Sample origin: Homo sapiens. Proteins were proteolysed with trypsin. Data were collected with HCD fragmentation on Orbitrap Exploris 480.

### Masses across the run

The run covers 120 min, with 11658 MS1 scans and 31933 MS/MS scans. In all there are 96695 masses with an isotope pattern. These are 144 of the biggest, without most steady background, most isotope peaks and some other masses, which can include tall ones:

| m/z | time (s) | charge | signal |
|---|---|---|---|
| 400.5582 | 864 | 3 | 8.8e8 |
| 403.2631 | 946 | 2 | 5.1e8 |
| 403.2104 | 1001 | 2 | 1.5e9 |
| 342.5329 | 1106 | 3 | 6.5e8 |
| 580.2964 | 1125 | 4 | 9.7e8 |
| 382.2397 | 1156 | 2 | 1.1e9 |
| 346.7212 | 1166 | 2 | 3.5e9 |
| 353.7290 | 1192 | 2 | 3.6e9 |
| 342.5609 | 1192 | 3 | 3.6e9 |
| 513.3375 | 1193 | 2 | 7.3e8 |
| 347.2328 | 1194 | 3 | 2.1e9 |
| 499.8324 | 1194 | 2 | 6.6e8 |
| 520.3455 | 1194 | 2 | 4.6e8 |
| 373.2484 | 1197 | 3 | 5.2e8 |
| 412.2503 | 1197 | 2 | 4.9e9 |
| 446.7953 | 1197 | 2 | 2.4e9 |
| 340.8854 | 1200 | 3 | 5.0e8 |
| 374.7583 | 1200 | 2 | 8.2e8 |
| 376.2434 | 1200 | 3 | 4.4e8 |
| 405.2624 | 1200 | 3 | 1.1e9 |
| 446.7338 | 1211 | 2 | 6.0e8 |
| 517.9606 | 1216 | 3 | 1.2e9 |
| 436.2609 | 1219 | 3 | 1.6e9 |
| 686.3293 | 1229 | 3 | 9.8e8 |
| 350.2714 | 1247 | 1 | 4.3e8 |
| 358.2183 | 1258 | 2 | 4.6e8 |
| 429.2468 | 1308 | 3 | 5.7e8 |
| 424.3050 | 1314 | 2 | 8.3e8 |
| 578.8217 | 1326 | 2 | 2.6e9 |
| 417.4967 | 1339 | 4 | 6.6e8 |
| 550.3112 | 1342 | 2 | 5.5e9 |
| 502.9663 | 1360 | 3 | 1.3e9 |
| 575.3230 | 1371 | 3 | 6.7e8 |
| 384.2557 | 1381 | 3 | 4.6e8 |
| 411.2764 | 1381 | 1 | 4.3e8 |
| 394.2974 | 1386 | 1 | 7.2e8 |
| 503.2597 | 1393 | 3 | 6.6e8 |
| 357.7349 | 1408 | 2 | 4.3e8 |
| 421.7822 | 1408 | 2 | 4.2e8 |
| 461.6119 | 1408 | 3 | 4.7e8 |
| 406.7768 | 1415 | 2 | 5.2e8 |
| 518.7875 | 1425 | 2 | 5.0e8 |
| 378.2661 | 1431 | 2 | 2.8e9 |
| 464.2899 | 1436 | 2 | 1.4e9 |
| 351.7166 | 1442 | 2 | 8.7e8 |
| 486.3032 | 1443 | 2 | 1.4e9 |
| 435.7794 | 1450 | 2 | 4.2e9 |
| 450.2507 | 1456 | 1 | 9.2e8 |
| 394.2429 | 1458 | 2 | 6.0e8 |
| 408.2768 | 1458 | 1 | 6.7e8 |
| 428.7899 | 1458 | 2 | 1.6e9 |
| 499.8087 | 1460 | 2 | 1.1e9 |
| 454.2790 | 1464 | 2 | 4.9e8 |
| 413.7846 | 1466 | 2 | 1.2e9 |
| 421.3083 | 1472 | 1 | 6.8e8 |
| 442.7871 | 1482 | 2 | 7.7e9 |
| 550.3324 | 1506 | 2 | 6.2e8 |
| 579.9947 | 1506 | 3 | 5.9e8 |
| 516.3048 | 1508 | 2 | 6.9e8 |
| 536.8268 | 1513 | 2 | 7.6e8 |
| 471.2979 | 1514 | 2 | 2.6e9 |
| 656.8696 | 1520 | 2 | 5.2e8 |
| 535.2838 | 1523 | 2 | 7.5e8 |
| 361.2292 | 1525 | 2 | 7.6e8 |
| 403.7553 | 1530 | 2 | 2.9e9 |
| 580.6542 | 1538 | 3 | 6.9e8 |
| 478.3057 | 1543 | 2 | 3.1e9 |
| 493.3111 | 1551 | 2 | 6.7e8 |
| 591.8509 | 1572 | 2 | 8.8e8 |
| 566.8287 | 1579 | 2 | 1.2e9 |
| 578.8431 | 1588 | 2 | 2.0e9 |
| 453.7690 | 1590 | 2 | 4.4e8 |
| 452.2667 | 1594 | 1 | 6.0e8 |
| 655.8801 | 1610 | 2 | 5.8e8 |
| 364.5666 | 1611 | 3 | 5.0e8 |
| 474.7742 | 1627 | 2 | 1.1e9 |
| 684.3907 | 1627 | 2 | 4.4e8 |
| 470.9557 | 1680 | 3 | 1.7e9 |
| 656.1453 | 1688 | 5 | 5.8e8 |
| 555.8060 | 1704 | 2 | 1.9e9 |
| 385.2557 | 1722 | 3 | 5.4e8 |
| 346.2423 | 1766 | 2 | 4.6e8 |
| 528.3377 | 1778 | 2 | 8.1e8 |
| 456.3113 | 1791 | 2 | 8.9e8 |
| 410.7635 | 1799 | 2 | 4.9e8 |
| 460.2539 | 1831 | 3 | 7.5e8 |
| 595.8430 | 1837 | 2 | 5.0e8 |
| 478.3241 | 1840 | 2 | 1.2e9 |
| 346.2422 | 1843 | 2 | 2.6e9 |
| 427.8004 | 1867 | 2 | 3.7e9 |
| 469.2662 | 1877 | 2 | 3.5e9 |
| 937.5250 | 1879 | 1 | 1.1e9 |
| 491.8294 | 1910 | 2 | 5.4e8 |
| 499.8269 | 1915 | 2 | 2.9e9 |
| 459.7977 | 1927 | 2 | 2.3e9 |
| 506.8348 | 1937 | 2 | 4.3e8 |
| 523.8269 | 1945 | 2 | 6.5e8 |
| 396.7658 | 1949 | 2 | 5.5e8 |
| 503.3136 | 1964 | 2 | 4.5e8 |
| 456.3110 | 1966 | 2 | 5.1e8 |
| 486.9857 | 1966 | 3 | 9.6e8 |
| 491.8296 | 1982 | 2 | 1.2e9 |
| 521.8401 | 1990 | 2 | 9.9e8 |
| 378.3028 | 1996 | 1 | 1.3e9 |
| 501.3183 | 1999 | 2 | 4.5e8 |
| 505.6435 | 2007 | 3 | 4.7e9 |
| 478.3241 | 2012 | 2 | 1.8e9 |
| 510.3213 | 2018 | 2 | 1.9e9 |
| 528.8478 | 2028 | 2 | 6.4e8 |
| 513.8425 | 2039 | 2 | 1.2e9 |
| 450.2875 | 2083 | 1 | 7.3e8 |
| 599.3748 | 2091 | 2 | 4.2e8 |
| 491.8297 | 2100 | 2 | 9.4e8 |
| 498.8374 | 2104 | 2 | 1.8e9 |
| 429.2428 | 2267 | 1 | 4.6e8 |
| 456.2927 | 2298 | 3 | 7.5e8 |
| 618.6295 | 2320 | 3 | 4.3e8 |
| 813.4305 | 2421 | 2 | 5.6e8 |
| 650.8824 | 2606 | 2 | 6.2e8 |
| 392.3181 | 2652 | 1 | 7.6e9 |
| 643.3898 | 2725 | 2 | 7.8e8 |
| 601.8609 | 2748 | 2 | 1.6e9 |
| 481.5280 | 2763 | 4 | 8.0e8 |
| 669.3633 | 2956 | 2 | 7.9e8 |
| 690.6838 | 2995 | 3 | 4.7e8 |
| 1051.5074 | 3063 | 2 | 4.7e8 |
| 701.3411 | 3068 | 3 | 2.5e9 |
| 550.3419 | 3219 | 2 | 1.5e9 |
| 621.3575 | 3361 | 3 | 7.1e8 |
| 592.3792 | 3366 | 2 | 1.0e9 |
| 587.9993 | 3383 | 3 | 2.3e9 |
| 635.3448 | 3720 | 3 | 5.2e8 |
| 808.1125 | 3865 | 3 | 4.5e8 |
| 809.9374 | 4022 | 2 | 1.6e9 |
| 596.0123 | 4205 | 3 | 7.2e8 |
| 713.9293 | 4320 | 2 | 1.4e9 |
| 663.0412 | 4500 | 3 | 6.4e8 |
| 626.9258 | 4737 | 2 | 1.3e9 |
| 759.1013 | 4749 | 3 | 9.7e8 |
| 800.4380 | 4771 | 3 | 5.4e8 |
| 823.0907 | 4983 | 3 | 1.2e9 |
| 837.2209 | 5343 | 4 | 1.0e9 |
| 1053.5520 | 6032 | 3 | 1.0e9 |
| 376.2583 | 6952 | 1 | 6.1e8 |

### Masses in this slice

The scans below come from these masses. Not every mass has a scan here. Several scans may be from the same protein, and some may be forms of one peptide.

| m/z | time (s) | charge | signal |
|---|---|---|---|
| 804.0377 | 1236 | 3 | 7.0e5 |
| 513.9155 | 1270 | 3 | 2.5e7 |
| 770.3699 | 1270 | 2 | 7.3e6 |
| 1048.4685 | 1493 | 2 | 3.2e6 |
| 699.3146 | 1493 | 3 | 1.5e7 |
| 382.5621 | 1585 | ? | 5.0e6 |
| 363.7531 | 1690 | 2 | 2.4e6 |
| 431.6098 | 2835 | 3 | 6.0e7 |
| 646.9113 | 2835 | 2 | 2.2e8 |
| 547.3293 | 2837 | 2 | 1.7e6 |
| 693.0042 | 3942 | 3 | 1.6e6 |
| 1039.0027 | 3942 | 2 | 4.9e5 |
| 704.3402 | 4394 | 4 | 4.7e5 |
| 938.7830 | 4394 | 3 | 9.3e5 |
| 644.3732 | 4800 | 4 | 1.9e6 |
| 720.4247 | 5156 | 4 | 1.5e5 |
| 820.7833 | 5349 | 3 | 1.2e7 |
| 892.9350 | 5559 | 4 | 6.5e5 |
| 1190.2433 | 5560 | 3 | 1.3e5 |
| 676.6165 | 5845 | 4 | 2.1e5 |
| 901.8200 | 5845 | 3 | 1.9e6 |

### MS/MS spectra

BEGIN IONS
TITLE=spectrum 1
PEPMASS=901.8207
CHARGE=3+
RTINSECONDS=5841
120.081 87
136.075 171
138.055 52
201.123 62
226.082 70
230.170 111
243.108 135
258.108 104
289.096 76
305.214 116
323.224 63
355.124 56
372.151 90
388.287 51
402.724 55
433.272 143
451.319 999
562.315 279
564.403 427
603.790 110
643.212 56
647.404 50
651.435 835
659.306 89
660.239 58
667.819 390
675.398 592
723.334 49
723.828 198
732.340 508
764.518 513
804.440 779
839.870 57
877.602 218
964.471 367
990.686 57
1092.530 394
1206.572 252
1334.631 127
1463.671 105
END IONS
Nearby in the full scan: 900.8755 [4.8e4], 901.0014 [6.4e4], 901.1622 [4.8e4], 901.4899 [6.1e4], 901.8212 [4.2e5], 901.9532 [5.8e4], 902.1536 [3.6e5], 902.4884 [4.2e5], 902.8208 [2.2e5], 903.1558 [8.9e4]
Ranking:
1. (+304.21)-QEIEC(+57.02)QNQEYSLLLSIK(+304.21)	0.99
Source protein: Keratin, type I cytoskeletal 9 (KRT9, P35527) (or a close relative), a common contaminant
Marked peaks: Imm-Y 136.075; internal SL 201.123; internal QN 243.108; internal QE 258.108; internal C(+57.02)Q 289.096; intact tag 305.214; internal NQE 372.151; b1+ 433.272; y1+ 451.319; b2+ 562.315; y2+ 564.403; a3+ 647.404; y3+ 651.435; b3+ 675.398; y4+ 764.518; b4+ 804.440; y5+ 877.602; b5+ 964.471; y6+ 990.686; b6+ 1092.530; b7+ 1206.572; b8+ 1334.631; b9+ 1463.671

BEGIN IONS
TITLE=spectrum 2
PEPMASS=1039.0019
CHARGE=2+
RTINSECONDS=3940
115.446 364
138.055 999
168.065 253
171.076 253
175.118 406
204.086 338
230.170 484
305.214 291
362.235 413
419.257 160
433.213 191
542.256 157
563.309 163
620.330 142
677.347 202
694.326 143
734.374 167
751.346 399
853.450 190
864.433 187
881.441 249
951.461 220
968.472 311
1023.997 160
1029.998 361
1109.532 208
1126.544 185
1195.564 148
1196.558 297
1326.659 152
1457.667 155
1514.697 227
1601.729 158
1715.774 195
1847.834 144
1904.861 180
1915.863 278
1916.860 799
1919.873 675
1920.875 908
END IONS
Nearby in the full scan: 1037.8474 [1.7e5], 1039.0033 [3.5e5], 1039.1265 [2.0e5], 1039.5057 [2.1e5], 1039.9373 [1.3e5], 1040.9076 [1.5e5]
Ranking:
1. (+304.21)-GGGSGGGFSASSLGGGFGGGSR	0.99
Source protein: Keratin, type I cytoskeletal 9 (KRT9, P35527) (or a close relative), a common contaminant
Marked peaks: y1+ 175.118; intact tag 305.214; b1+ 362.235; b2+ 419.257; y5+ 433.213; b4+ 563.309; b5+ 620.330; b6+ 677.347; y8+ 694.326; b7+ 734.374; y9+ 751.346; a8+ 853.450; y10+ 864.433; b8+ 881.441; y11+ 951.461; b9+ 968.472; p-H2O++ 1029.998; y13+ 1109.532; b11+ 1126.544; b12-H2O+ 1195.564; y14+ 1196.558; b13+ 1326.659; y17+ 1457.667; y18+ 1514.697; y19+ 1601.729; y21+ 1715.774

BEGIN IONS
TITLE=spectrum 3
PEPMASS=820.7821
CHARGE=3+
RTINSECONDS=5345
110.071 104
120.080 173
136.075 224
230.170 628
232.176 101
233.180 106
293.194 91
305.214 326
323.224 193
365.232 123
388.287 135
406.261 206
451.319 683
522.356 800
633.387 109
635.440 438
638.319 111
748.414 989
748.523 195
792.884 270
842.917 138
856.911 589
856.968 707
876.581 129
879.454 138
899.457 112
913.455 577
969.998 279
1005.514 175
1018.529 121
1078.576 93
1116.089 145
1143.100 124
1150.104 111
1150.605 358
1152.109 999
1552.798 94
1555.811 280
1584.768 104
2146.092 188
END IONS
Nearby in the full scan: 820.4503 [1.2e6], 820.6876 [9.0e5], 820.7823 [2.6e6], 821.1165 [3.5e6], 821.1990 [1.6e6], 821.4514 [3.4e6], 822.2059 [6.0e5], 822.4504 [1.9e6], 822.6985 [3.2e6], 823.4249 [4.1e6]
Ranking:
1. (+304.21)-TLNDMRQEYEQLIAK(+304.21)	0.99
Source protein: Keratin, type I cytoskeletal 9 (KRT9, P35527) (or a close relative), a common contaminant
Marked peaks: Imm-Y 136.075; intact tag 305.214; b1+ 406.261; y1+ 451.319; y2+ 522.356; b3+ 633.387; y3+ 635.440; b8-NH3++ 638.319; b4+ 748.414; y4+ 748.523; b10++ 792.884; b11++ 856.911; y11++ 856.968; y5+ 876.581; b5+ 879.454; b12++ 913.455; b13++ 969.998; b14++ 1005.514; b6-NH3+ 1018.529; b10+ 1584.768

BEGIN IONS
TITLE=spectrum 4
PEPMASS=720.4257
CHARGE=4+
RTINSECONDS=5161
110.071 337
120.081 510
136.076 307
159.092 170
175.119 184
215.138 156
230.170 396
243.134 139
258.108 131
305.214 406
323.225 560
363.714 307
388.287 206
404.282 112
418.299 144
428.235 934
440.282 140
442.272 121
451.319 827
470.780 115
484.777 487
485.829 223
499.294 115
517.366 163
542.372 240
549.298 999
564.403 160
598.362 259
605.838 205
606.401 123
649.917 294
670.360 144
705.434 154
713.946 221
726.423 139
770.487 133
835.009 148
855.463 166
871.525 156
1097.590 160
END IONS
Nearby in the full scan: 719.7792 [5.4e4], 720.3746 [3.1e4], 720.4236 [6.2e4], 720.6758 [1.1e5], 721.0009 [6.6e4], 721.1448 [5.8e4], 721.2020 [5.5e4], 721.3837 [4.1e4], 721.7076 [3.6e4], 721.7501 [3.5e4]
Ranking:
1. (+304.21)-HGVQELEIELQSQLSK(+304.21)K(+304.21)	0.99
Source protein: Keratin, type I cytoskeletal 9 (KRT9, P35527) (or a close relative), a common contaminant
Marked peaks: Imm-H 110.071; internal EL-CO 215.138; internal EL 243.134; internal QE 258.108; intact tag 305.214; b4++ 363.714; b5++ 428.235; b1+ 442.272; y1+ 451.319; b6++ 484.777; y3++ 485.829; b2+ 499.294; y4++ 542.372; b7++ 549.298; b3+ 598.362; b8++ 605.838; y5++ 606.401; y6++ 649.917; b9++ 670.360; y7-NH3++ 705.434; y7++ 713.946; b4+ 726.423; y8++ 770.487; y9++ 835.009; b5+ 855.463; b7+ 1097.590

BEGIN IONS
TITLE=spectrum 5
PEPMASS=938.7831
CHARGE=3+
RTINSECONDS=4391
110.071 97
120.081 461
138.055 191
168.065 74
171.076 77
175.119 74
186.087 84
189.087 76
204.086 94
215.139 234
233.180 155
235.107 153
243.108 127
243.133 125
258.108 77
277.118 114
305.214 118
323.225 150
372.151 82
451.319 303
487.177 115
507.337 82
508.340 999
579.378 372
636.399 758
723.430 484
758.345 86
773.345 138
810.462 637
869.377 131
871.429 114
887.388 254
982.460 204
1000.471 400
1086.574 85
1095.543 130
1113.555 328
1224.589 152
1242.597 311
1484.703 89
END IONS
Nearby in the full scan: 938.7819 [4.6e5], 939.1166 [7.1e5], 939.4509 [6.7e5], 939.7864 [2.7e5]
Ranking:
1. EIETYHNLLEGGQEDFESSGAGK(+304.21)	0.99
Source protein: Keratin, type I cytoskeletal 9 (KRT9, P35527) (or a close relative), a common contaminant
Marked peaks: Imm-H 110.071; Imm-F 120.081; internal GQ 186.087; a2+ 215.139; internal GGQ 243.108; b2+ 243.133; internal QE 258.108; internal FE 277.118; intact tag 305.214; internal EGGQ 372.151; y1+ 451.319; y2+ 508.340; y3+ 579.378; y4+ 636.399; y5+ 723.430; b6+ 773.345; y6+ 810.462; b7-H2O+ 869.377; b7+ 887.388; b8-H2O+ 982.460; b8+ 1000.471; y8+ 1086.574; b9-H2O+ 1095.543; b9+ 1113.555; b10-H2O+ 1224.589; b10+ 1242.597; b13+ 1484.703

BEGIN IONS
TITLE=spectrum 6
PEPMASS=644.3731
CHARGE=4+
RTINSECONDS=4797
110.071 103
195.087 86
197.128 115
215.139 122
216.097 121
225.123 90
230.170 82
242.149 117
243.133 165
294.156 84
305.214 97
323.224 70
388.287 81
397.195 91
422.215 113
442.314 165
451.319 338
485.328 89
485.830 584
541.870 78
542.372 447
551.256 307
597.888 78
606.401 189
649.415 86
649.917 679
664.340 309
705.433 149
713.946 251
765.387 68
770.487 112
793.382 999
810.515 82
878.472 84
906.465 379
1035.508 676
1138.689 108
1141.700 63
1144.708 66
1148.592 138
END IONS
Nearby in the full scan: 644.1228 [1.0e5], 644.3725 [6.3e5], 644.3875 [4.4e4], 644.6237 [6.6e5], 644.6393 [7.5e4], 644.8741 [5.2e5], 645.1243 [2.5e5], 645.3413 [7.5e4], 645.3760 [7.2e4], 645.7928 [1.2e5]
Relative to scan 4, this peptide measures about 304.21 Da lighter. Recurring here: that scan's y1+, y3++, y4++, y5++, y6++, y7++ and y8++. Moved by the same mass: scan 4's b2+ to 195.087, b3+ to 294.156, b4+ to 422.215, b5+ to 551.256, b7+ to 793.382.
Ranking:
1. HGVQELEIELQSQLSK(+304.21)K(+304.21)	0.99
Source protein: Keratin, type I cytoskeletal 9 (KRT9, P35527) (or a close relative), a common contaminant
Marked peaks: Imm-H 110.071; b2+ 195.087; internal EL-CO 215.139; internal QS 216.097; internal EL-H2O 225.123; internal LQ 242.149; internal EL 243.133; b3+ 294.156; intact tag 305.214; b7++ 397.195; b4+ 422.215; y2++ 442.314; y1+ 451.319; y3++ 485.830; y4++ 542.372; b5+ 551.256; y5-NH3++ 597.888; y5++ 606.401; y6++ 649.917; b6+ 664.340; y7-NH3++ 705.433; y7++ 713.946; a7+ 765.387; y8++ 770.487; b7+ 793.382; a8+ 878.472; b8+ 906.465; b9+ 1035.508; b10+ 1148.592

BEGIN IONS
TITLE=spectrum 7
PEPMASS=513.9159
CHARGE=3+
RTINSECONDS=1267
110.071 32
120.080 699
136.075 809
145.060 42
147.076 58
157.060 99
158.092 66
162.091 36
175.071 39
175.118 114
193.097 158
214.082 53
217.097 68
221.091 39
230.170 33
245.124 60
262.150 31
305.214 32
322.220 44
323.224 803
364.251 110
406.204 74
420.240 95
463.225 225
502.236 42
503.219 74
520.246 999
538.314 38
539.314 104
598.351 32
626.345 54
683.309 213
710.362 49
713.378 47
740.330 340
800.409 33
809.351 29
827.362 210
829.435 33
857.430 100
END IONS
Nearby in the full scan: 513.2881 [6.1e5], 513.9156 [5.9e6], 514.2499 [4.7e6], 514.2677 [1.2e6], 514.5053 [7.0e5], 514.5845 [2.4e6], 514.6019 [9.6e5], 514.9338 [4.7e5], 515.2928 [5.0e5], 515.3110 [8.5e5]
Ranking:
1. (+304.21)-FSSSSGYGGGSSR	0.99
Source protein: Keratin, type I cytoskeletal 9 (KRT9, P35527) (or a close relative), a common contaminant
Marked peaks: Imm-F 120.080; Imm-Y 136.075; internal SG 145.060; internal SS-CO 147.076; internal SS-H2O 157.060; y1-NH3+ 158.092; internal SS 175.071; y1+ 175.118; internal GY-CO 193.097; internal GY 221.091; y2-NH3+ 245.124; y2+ 262.150; intact tag 305.214; y4+ 406.204; y5+ 463.225; y6-H2O+ 502.236; y6-NH3+ 503.219; y6+ 520.246; b2+ 539.314; a3+ 598.351; b3+ 626.345; y7+ 683.309; b4+ 713.378; y8+ 740.330; b5+ 800.409; y9-H2O+ 809.351; y9+ 827.362; a6+ 829.435; b6+ 857.430

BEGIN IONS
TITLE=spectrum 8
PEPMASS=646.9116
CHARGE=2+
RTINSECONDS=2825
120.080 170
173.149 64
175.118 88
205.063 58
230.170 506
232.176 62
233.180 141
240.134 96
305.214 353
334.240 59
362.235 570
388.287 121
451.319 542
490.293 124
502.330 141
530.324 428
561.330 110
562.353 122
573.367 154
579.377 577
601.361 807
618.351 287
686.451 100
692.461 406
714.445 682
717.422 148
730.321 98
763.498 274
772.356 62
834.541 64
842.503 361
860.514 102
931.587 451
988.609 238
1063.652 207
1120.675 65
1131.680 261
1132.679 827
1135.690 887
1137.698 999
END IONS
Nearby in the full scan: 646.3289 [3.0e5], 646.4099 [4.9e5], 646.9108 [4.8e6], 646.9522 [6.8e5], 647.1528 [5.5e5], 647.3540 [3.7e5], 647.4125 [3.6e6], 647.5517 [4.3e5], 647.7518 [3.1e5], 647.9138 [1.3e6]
Ranking:
1. (+304.21)-GPAAIQK(+304.21)	0.99
Source protein: Keratin, type I cytoskeletal 9 (KRT9, P35527) (or a close relative), a common contaminant
Marked peaks: internal PAA 240.134; intact tag 305.214; a1+ 334.240; b1+ 362.235; y1+ 451.319; a3+ 502.330; b3+ 530.324; y2-NH3+ 562.353; a4+ 573.367; y2+ 579.377; b4+ 601.361; a5+ 686.451; y3+ 692.461; b5+ 714.445; y4+ 763.498; y5+ 834.541; b6+ 842.503; y6+ 931.587

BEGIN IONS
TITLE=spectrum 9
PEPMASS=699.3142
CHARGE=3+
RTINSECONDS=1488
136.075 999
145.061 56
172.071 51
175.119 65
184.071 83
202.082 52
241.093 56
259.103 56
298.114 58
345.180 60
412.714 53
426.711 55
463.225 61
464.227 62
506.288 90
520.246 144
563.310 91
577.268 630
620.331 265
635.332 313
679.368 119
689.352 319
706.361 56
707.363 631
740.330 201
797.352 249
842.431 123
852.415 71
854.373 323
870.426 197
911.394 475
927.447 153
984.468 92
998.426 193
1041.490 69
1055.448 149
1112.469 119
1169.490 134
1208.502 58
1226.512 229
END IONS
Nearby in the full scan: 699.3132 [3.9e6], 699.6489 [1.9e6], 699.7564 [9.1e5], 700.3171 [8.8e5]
Ranking:
1. (+304.21)-GGSGGSYGGGGSGGGYGGGSGSR	0.99
Source protein: Keratin, type I cytoskeletal 9 (KRT9, P35527) (or a close relative), a common contaminant
Marked peaks: Imm-Y 136.075; internal GS 145.061; internal GGG 172.071; y1+ 175.119; internal GSG-H2O 184.071; internal GSG 202.082; internal GSGG 259.103; y5+ 463.225; b3+ 506.288; y6+ 520.246; b4+ 563.310; y7+ 577.268; b5+ 620.331; a6+ 679.368; b6-H2O+ 689.352; b6+ 707.363; y8+ 740.330; y9+ 797.352; a7+ 842.431; b7-H2O+ 852.415; y10+ 854.373; b7+ 870.426; y11+ 911.394; b8+ 927.447; b9+ 984.468; y12+ 998.426; b10+ 1041.490; y13+ 1055.448; y14+ 1112.469; y15+ 1169.490; y16-H2O+ 1208.502; y16+ 1226.512

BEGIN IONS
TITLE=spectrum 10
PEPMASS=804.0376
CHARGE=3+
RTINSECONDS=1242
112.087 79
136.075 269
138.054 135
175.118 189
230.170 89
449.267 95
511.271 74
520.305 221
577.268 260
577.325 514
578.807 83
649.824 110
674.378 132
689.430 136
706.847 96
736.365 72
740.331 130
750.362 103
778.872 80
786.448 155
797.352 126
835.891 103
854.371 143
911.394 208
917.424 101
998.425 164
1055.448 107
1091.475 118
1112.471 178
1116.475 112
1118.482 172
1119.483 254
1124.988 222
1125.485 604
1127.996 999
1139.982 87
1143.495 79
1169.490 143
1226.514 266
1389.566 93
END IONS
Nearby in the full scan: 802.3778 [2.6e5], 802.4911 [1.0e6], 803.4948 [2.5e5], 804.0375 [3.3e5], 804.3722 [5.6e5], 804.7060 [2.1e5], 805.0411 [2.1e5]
Compared with scan 9, this peptide measures about 314.17 Da heavier. The peaks in common include scan 9's y9+, y10+, y11+, y12+, y13+, y14+, y15+ and y16+.
Ranking:
1. (+304.21)-GSR(+14.02)GGSGGSYGGGGSGGGYGGGSGSR	0.80
2. none of these	0.20
Source protein: Keratin, type I cytoskeletal 9 (KRT9, P35527) (or a close relative), a common contaminant, if the peptide is right
Marked peaks: Imm-R-NH3 112.087; Imm-Y 136.075; y1+ 175.118; b2+ 449.267; b9++ 511.271; y7+ 577.268; b12++ 649.824; b14++ 706.847; y8+ 740.331; b15++ 750.362; b16++ 778.872; y9+ 797.352; b18++ 835.891; y10+ 854.371; y11+ 911.394; b19++ 917.424; y12+ 998.425; y13+ 1055.448; y14+ 1112.471; y15+ 1169.490; y16+ 1226.514; y17+ 1389.566

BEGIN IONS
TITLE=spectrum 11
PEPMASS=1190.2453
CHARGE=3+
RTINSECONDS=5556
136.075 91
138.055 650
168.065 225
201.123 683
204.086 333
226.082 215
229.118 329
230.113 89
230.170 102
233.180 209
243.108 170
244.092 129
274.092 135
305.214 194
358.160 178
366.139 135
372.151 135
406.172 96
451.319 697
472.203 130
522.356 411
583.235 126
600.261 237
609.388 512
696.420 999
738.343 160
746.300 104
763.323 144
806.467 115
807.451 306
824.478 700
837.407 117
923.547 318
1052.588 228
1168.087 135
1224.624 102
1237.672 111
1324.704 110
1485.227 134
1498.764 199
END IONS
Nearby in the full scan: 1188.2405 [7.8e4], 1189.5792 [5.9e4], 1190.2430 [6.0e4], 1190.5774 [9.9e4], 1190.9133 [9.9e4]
Ranking:
1. DIENQYETQITQIEHEVSSSGQEVQSSAK(+304.21)	0.99
Source protein: Keratin, type I cytoskeletal 9 (KRT9, P35527) (or a close relative), a common contaminant
Marked peaks: Imm-Y 136.075; a2+ 201.123; internal EN-H2O 226.082; b2+ 229.118; internal TQ 230.113; internal NQ 243.108; internal EN 244.092; intact tag 305.214; b3+ 358.160; internal ENQ 372.151; internal NQY 406.172; y1+ 451.319; b4+ 472.203; y2+ 522.356; b5-NH3+ 583.235; b5+ 600.261; y3+ 609.388; y4+ 696.420; b6-NH3+ 746.300; b6+ 763.323; y5-H2O+ 806.467; y5-NH3+ 807.451; y5+ 824.478; y6+ 923.547; y7+ 1052.588; y19++ 1168.087; y20++ 1224.624; y9+ 1237.672; y10+ 1324.704; y24++ 1485.227; y12+ 1498.764

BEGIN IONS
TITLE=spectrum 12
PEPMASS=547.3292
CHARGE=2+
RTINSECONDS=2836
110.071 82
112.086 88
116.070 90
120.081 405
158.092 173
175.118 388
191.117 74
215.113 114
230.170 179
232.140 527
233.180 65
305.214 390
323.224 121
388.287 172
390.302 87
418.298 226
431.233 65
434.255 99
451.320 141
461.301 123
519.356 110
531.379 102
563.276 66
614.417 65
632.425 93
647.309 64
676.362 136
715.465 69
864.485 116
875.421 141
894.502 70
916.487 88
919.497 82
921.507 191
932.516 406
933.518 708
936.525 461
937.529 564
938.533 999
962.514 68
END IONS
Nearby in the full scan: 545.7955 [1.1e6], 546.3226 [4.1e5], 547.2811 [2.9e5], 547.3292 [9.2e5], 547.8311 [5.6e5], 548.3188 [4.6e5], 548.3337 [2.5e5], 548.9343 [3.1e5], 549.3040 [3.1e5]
Ranking:
1. (+304.21)-ILTTEGR	0.98
Source protein: ATP-dependent RNA helicase A (DHX9, Q08211)
Marked peaks: Imm-R-NH3 112.086; y1-NH3+ 158.092; y1+ 175.118; y2-NH3+ 215.113; y2+ 232.140; intact tag 305.214; a1+ 390.302; b1+ 418.298; b2+ 531.379; y5+ 563.276; b3-H2O+ 614.417; b3+ 632.425; y6+ 676.362; b4-H2O+ 715.465

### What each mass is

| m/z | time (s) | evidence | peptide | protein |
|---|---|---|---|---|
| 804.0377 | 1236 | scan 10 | (+304.21)-GSR(+14.02)GGSGGSYGGGGSGGGYGGGSGSR (uncertain) | KRT9 (or a close relative), a contaminant, if the peptide is right |
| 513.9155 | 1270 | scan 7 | (+304.21)-FSSSSGYGGGSSR | KRT9 (or a close relative), a contaminant |
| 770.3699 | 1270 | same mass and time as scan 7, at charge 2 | (+304.21)-FSSSSGYGGGSSR | KRT9 (or a close relative), a contaminant |
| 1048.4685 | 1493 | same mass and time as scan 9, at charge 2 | (+304.21)-GGSGGSYGGGGSGGGYGGGSGSR | KRT9 (or a close relative), a contaminant |
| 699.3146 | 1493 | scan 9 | (+304.21)-GGSGGSYGGGGSGGGYGGGSGSR | KRT9 (or a close relative), a contaminant |
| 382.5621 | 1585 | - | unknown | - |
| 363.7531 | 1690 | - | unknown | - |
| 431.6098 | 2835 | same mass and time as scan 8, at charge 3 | (+304.21)-GPAAIQK(+304.21) | KRT9 (or a close relative), a contaminant |
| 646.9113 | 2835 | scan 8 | (+304.21)-GPAAIQK(+304.21) | KRT9 (or a close relative), a contaminant |
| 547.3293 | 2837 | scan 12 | (+304.21)-ILTTEGR | DHX9 |
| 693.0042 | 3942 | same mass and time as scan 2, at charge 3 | (+304.21)-GGGSGGGFSASSLGGGFGGGSR | KRT9 (or a close relative), a contaminant |
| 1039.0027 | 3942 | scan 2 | (+304.21)-GGGSGGGFSASSLGGGFGGGSR | KRT9 (or a close relative), a contaminant |
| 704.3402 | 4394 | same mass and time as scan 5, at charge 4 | EIETYHNLLEGGQEDFESSGAGK(+304.21) | KRT9 (or a close relative), a contaminant |
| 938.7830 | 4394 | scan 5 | EIETYHNLLEGGQEDFESSGAGK(+304.21) | KRT9 (or a close relative), a contaminant |
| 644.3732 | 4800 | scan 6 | HGVQELEIELQSQLSK(+304.21)K(+304.21) | KRT9 (or a close relative), a contaminant |
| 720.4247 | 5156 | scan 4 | (+304.21)-HGVQELEIELQSQLSK(+304.21)K(+304.21) | KRT9 (or a close relative), a contaminant |
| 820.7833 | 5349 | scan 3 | (+304.21)-TLNDMRQEYEQLIAK(+304.21) | KRT9 (or a close relative), a contaminant |
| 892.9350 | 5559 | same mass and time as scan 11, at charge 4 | DIENQYETQITQIEHEVSSSGQEVQSSAK(+304.21) | KRT9 (or a close relative), a contaminant |
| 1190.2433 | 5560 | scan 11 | DIENQYETQITQIEHEVSSSGQEVQSSAK(+304.21) | KRT9 (or a close relative), a contaminant |
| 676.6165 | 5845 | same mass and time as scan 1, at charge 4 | (+304.21)-QEIEC(+57.02)QNQEYSLLLSIK(+304.21) | KRT9 (or a close relative), a contaminant |
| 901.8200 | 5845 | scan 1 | (+304.21)-QEIEC(+57.02)QNQEYSLLLSIK(+304.21) | KRT9 (or a close relative), a contaminant |

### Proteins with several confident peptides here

- Scans 1, 2, 3, 4, 5, 6, 7, 8, 9 and 11: 9 peptides of Keratin, type I cytoskeletal 9 (KRT9, P35527), a common contaminant. These scans cover residues 47-59, 74-95, 193-199, 322-336, 340-368, 375-391, 428-444, 450-472 and 491-513 of its 623 residues. Scan 10 may belong here too.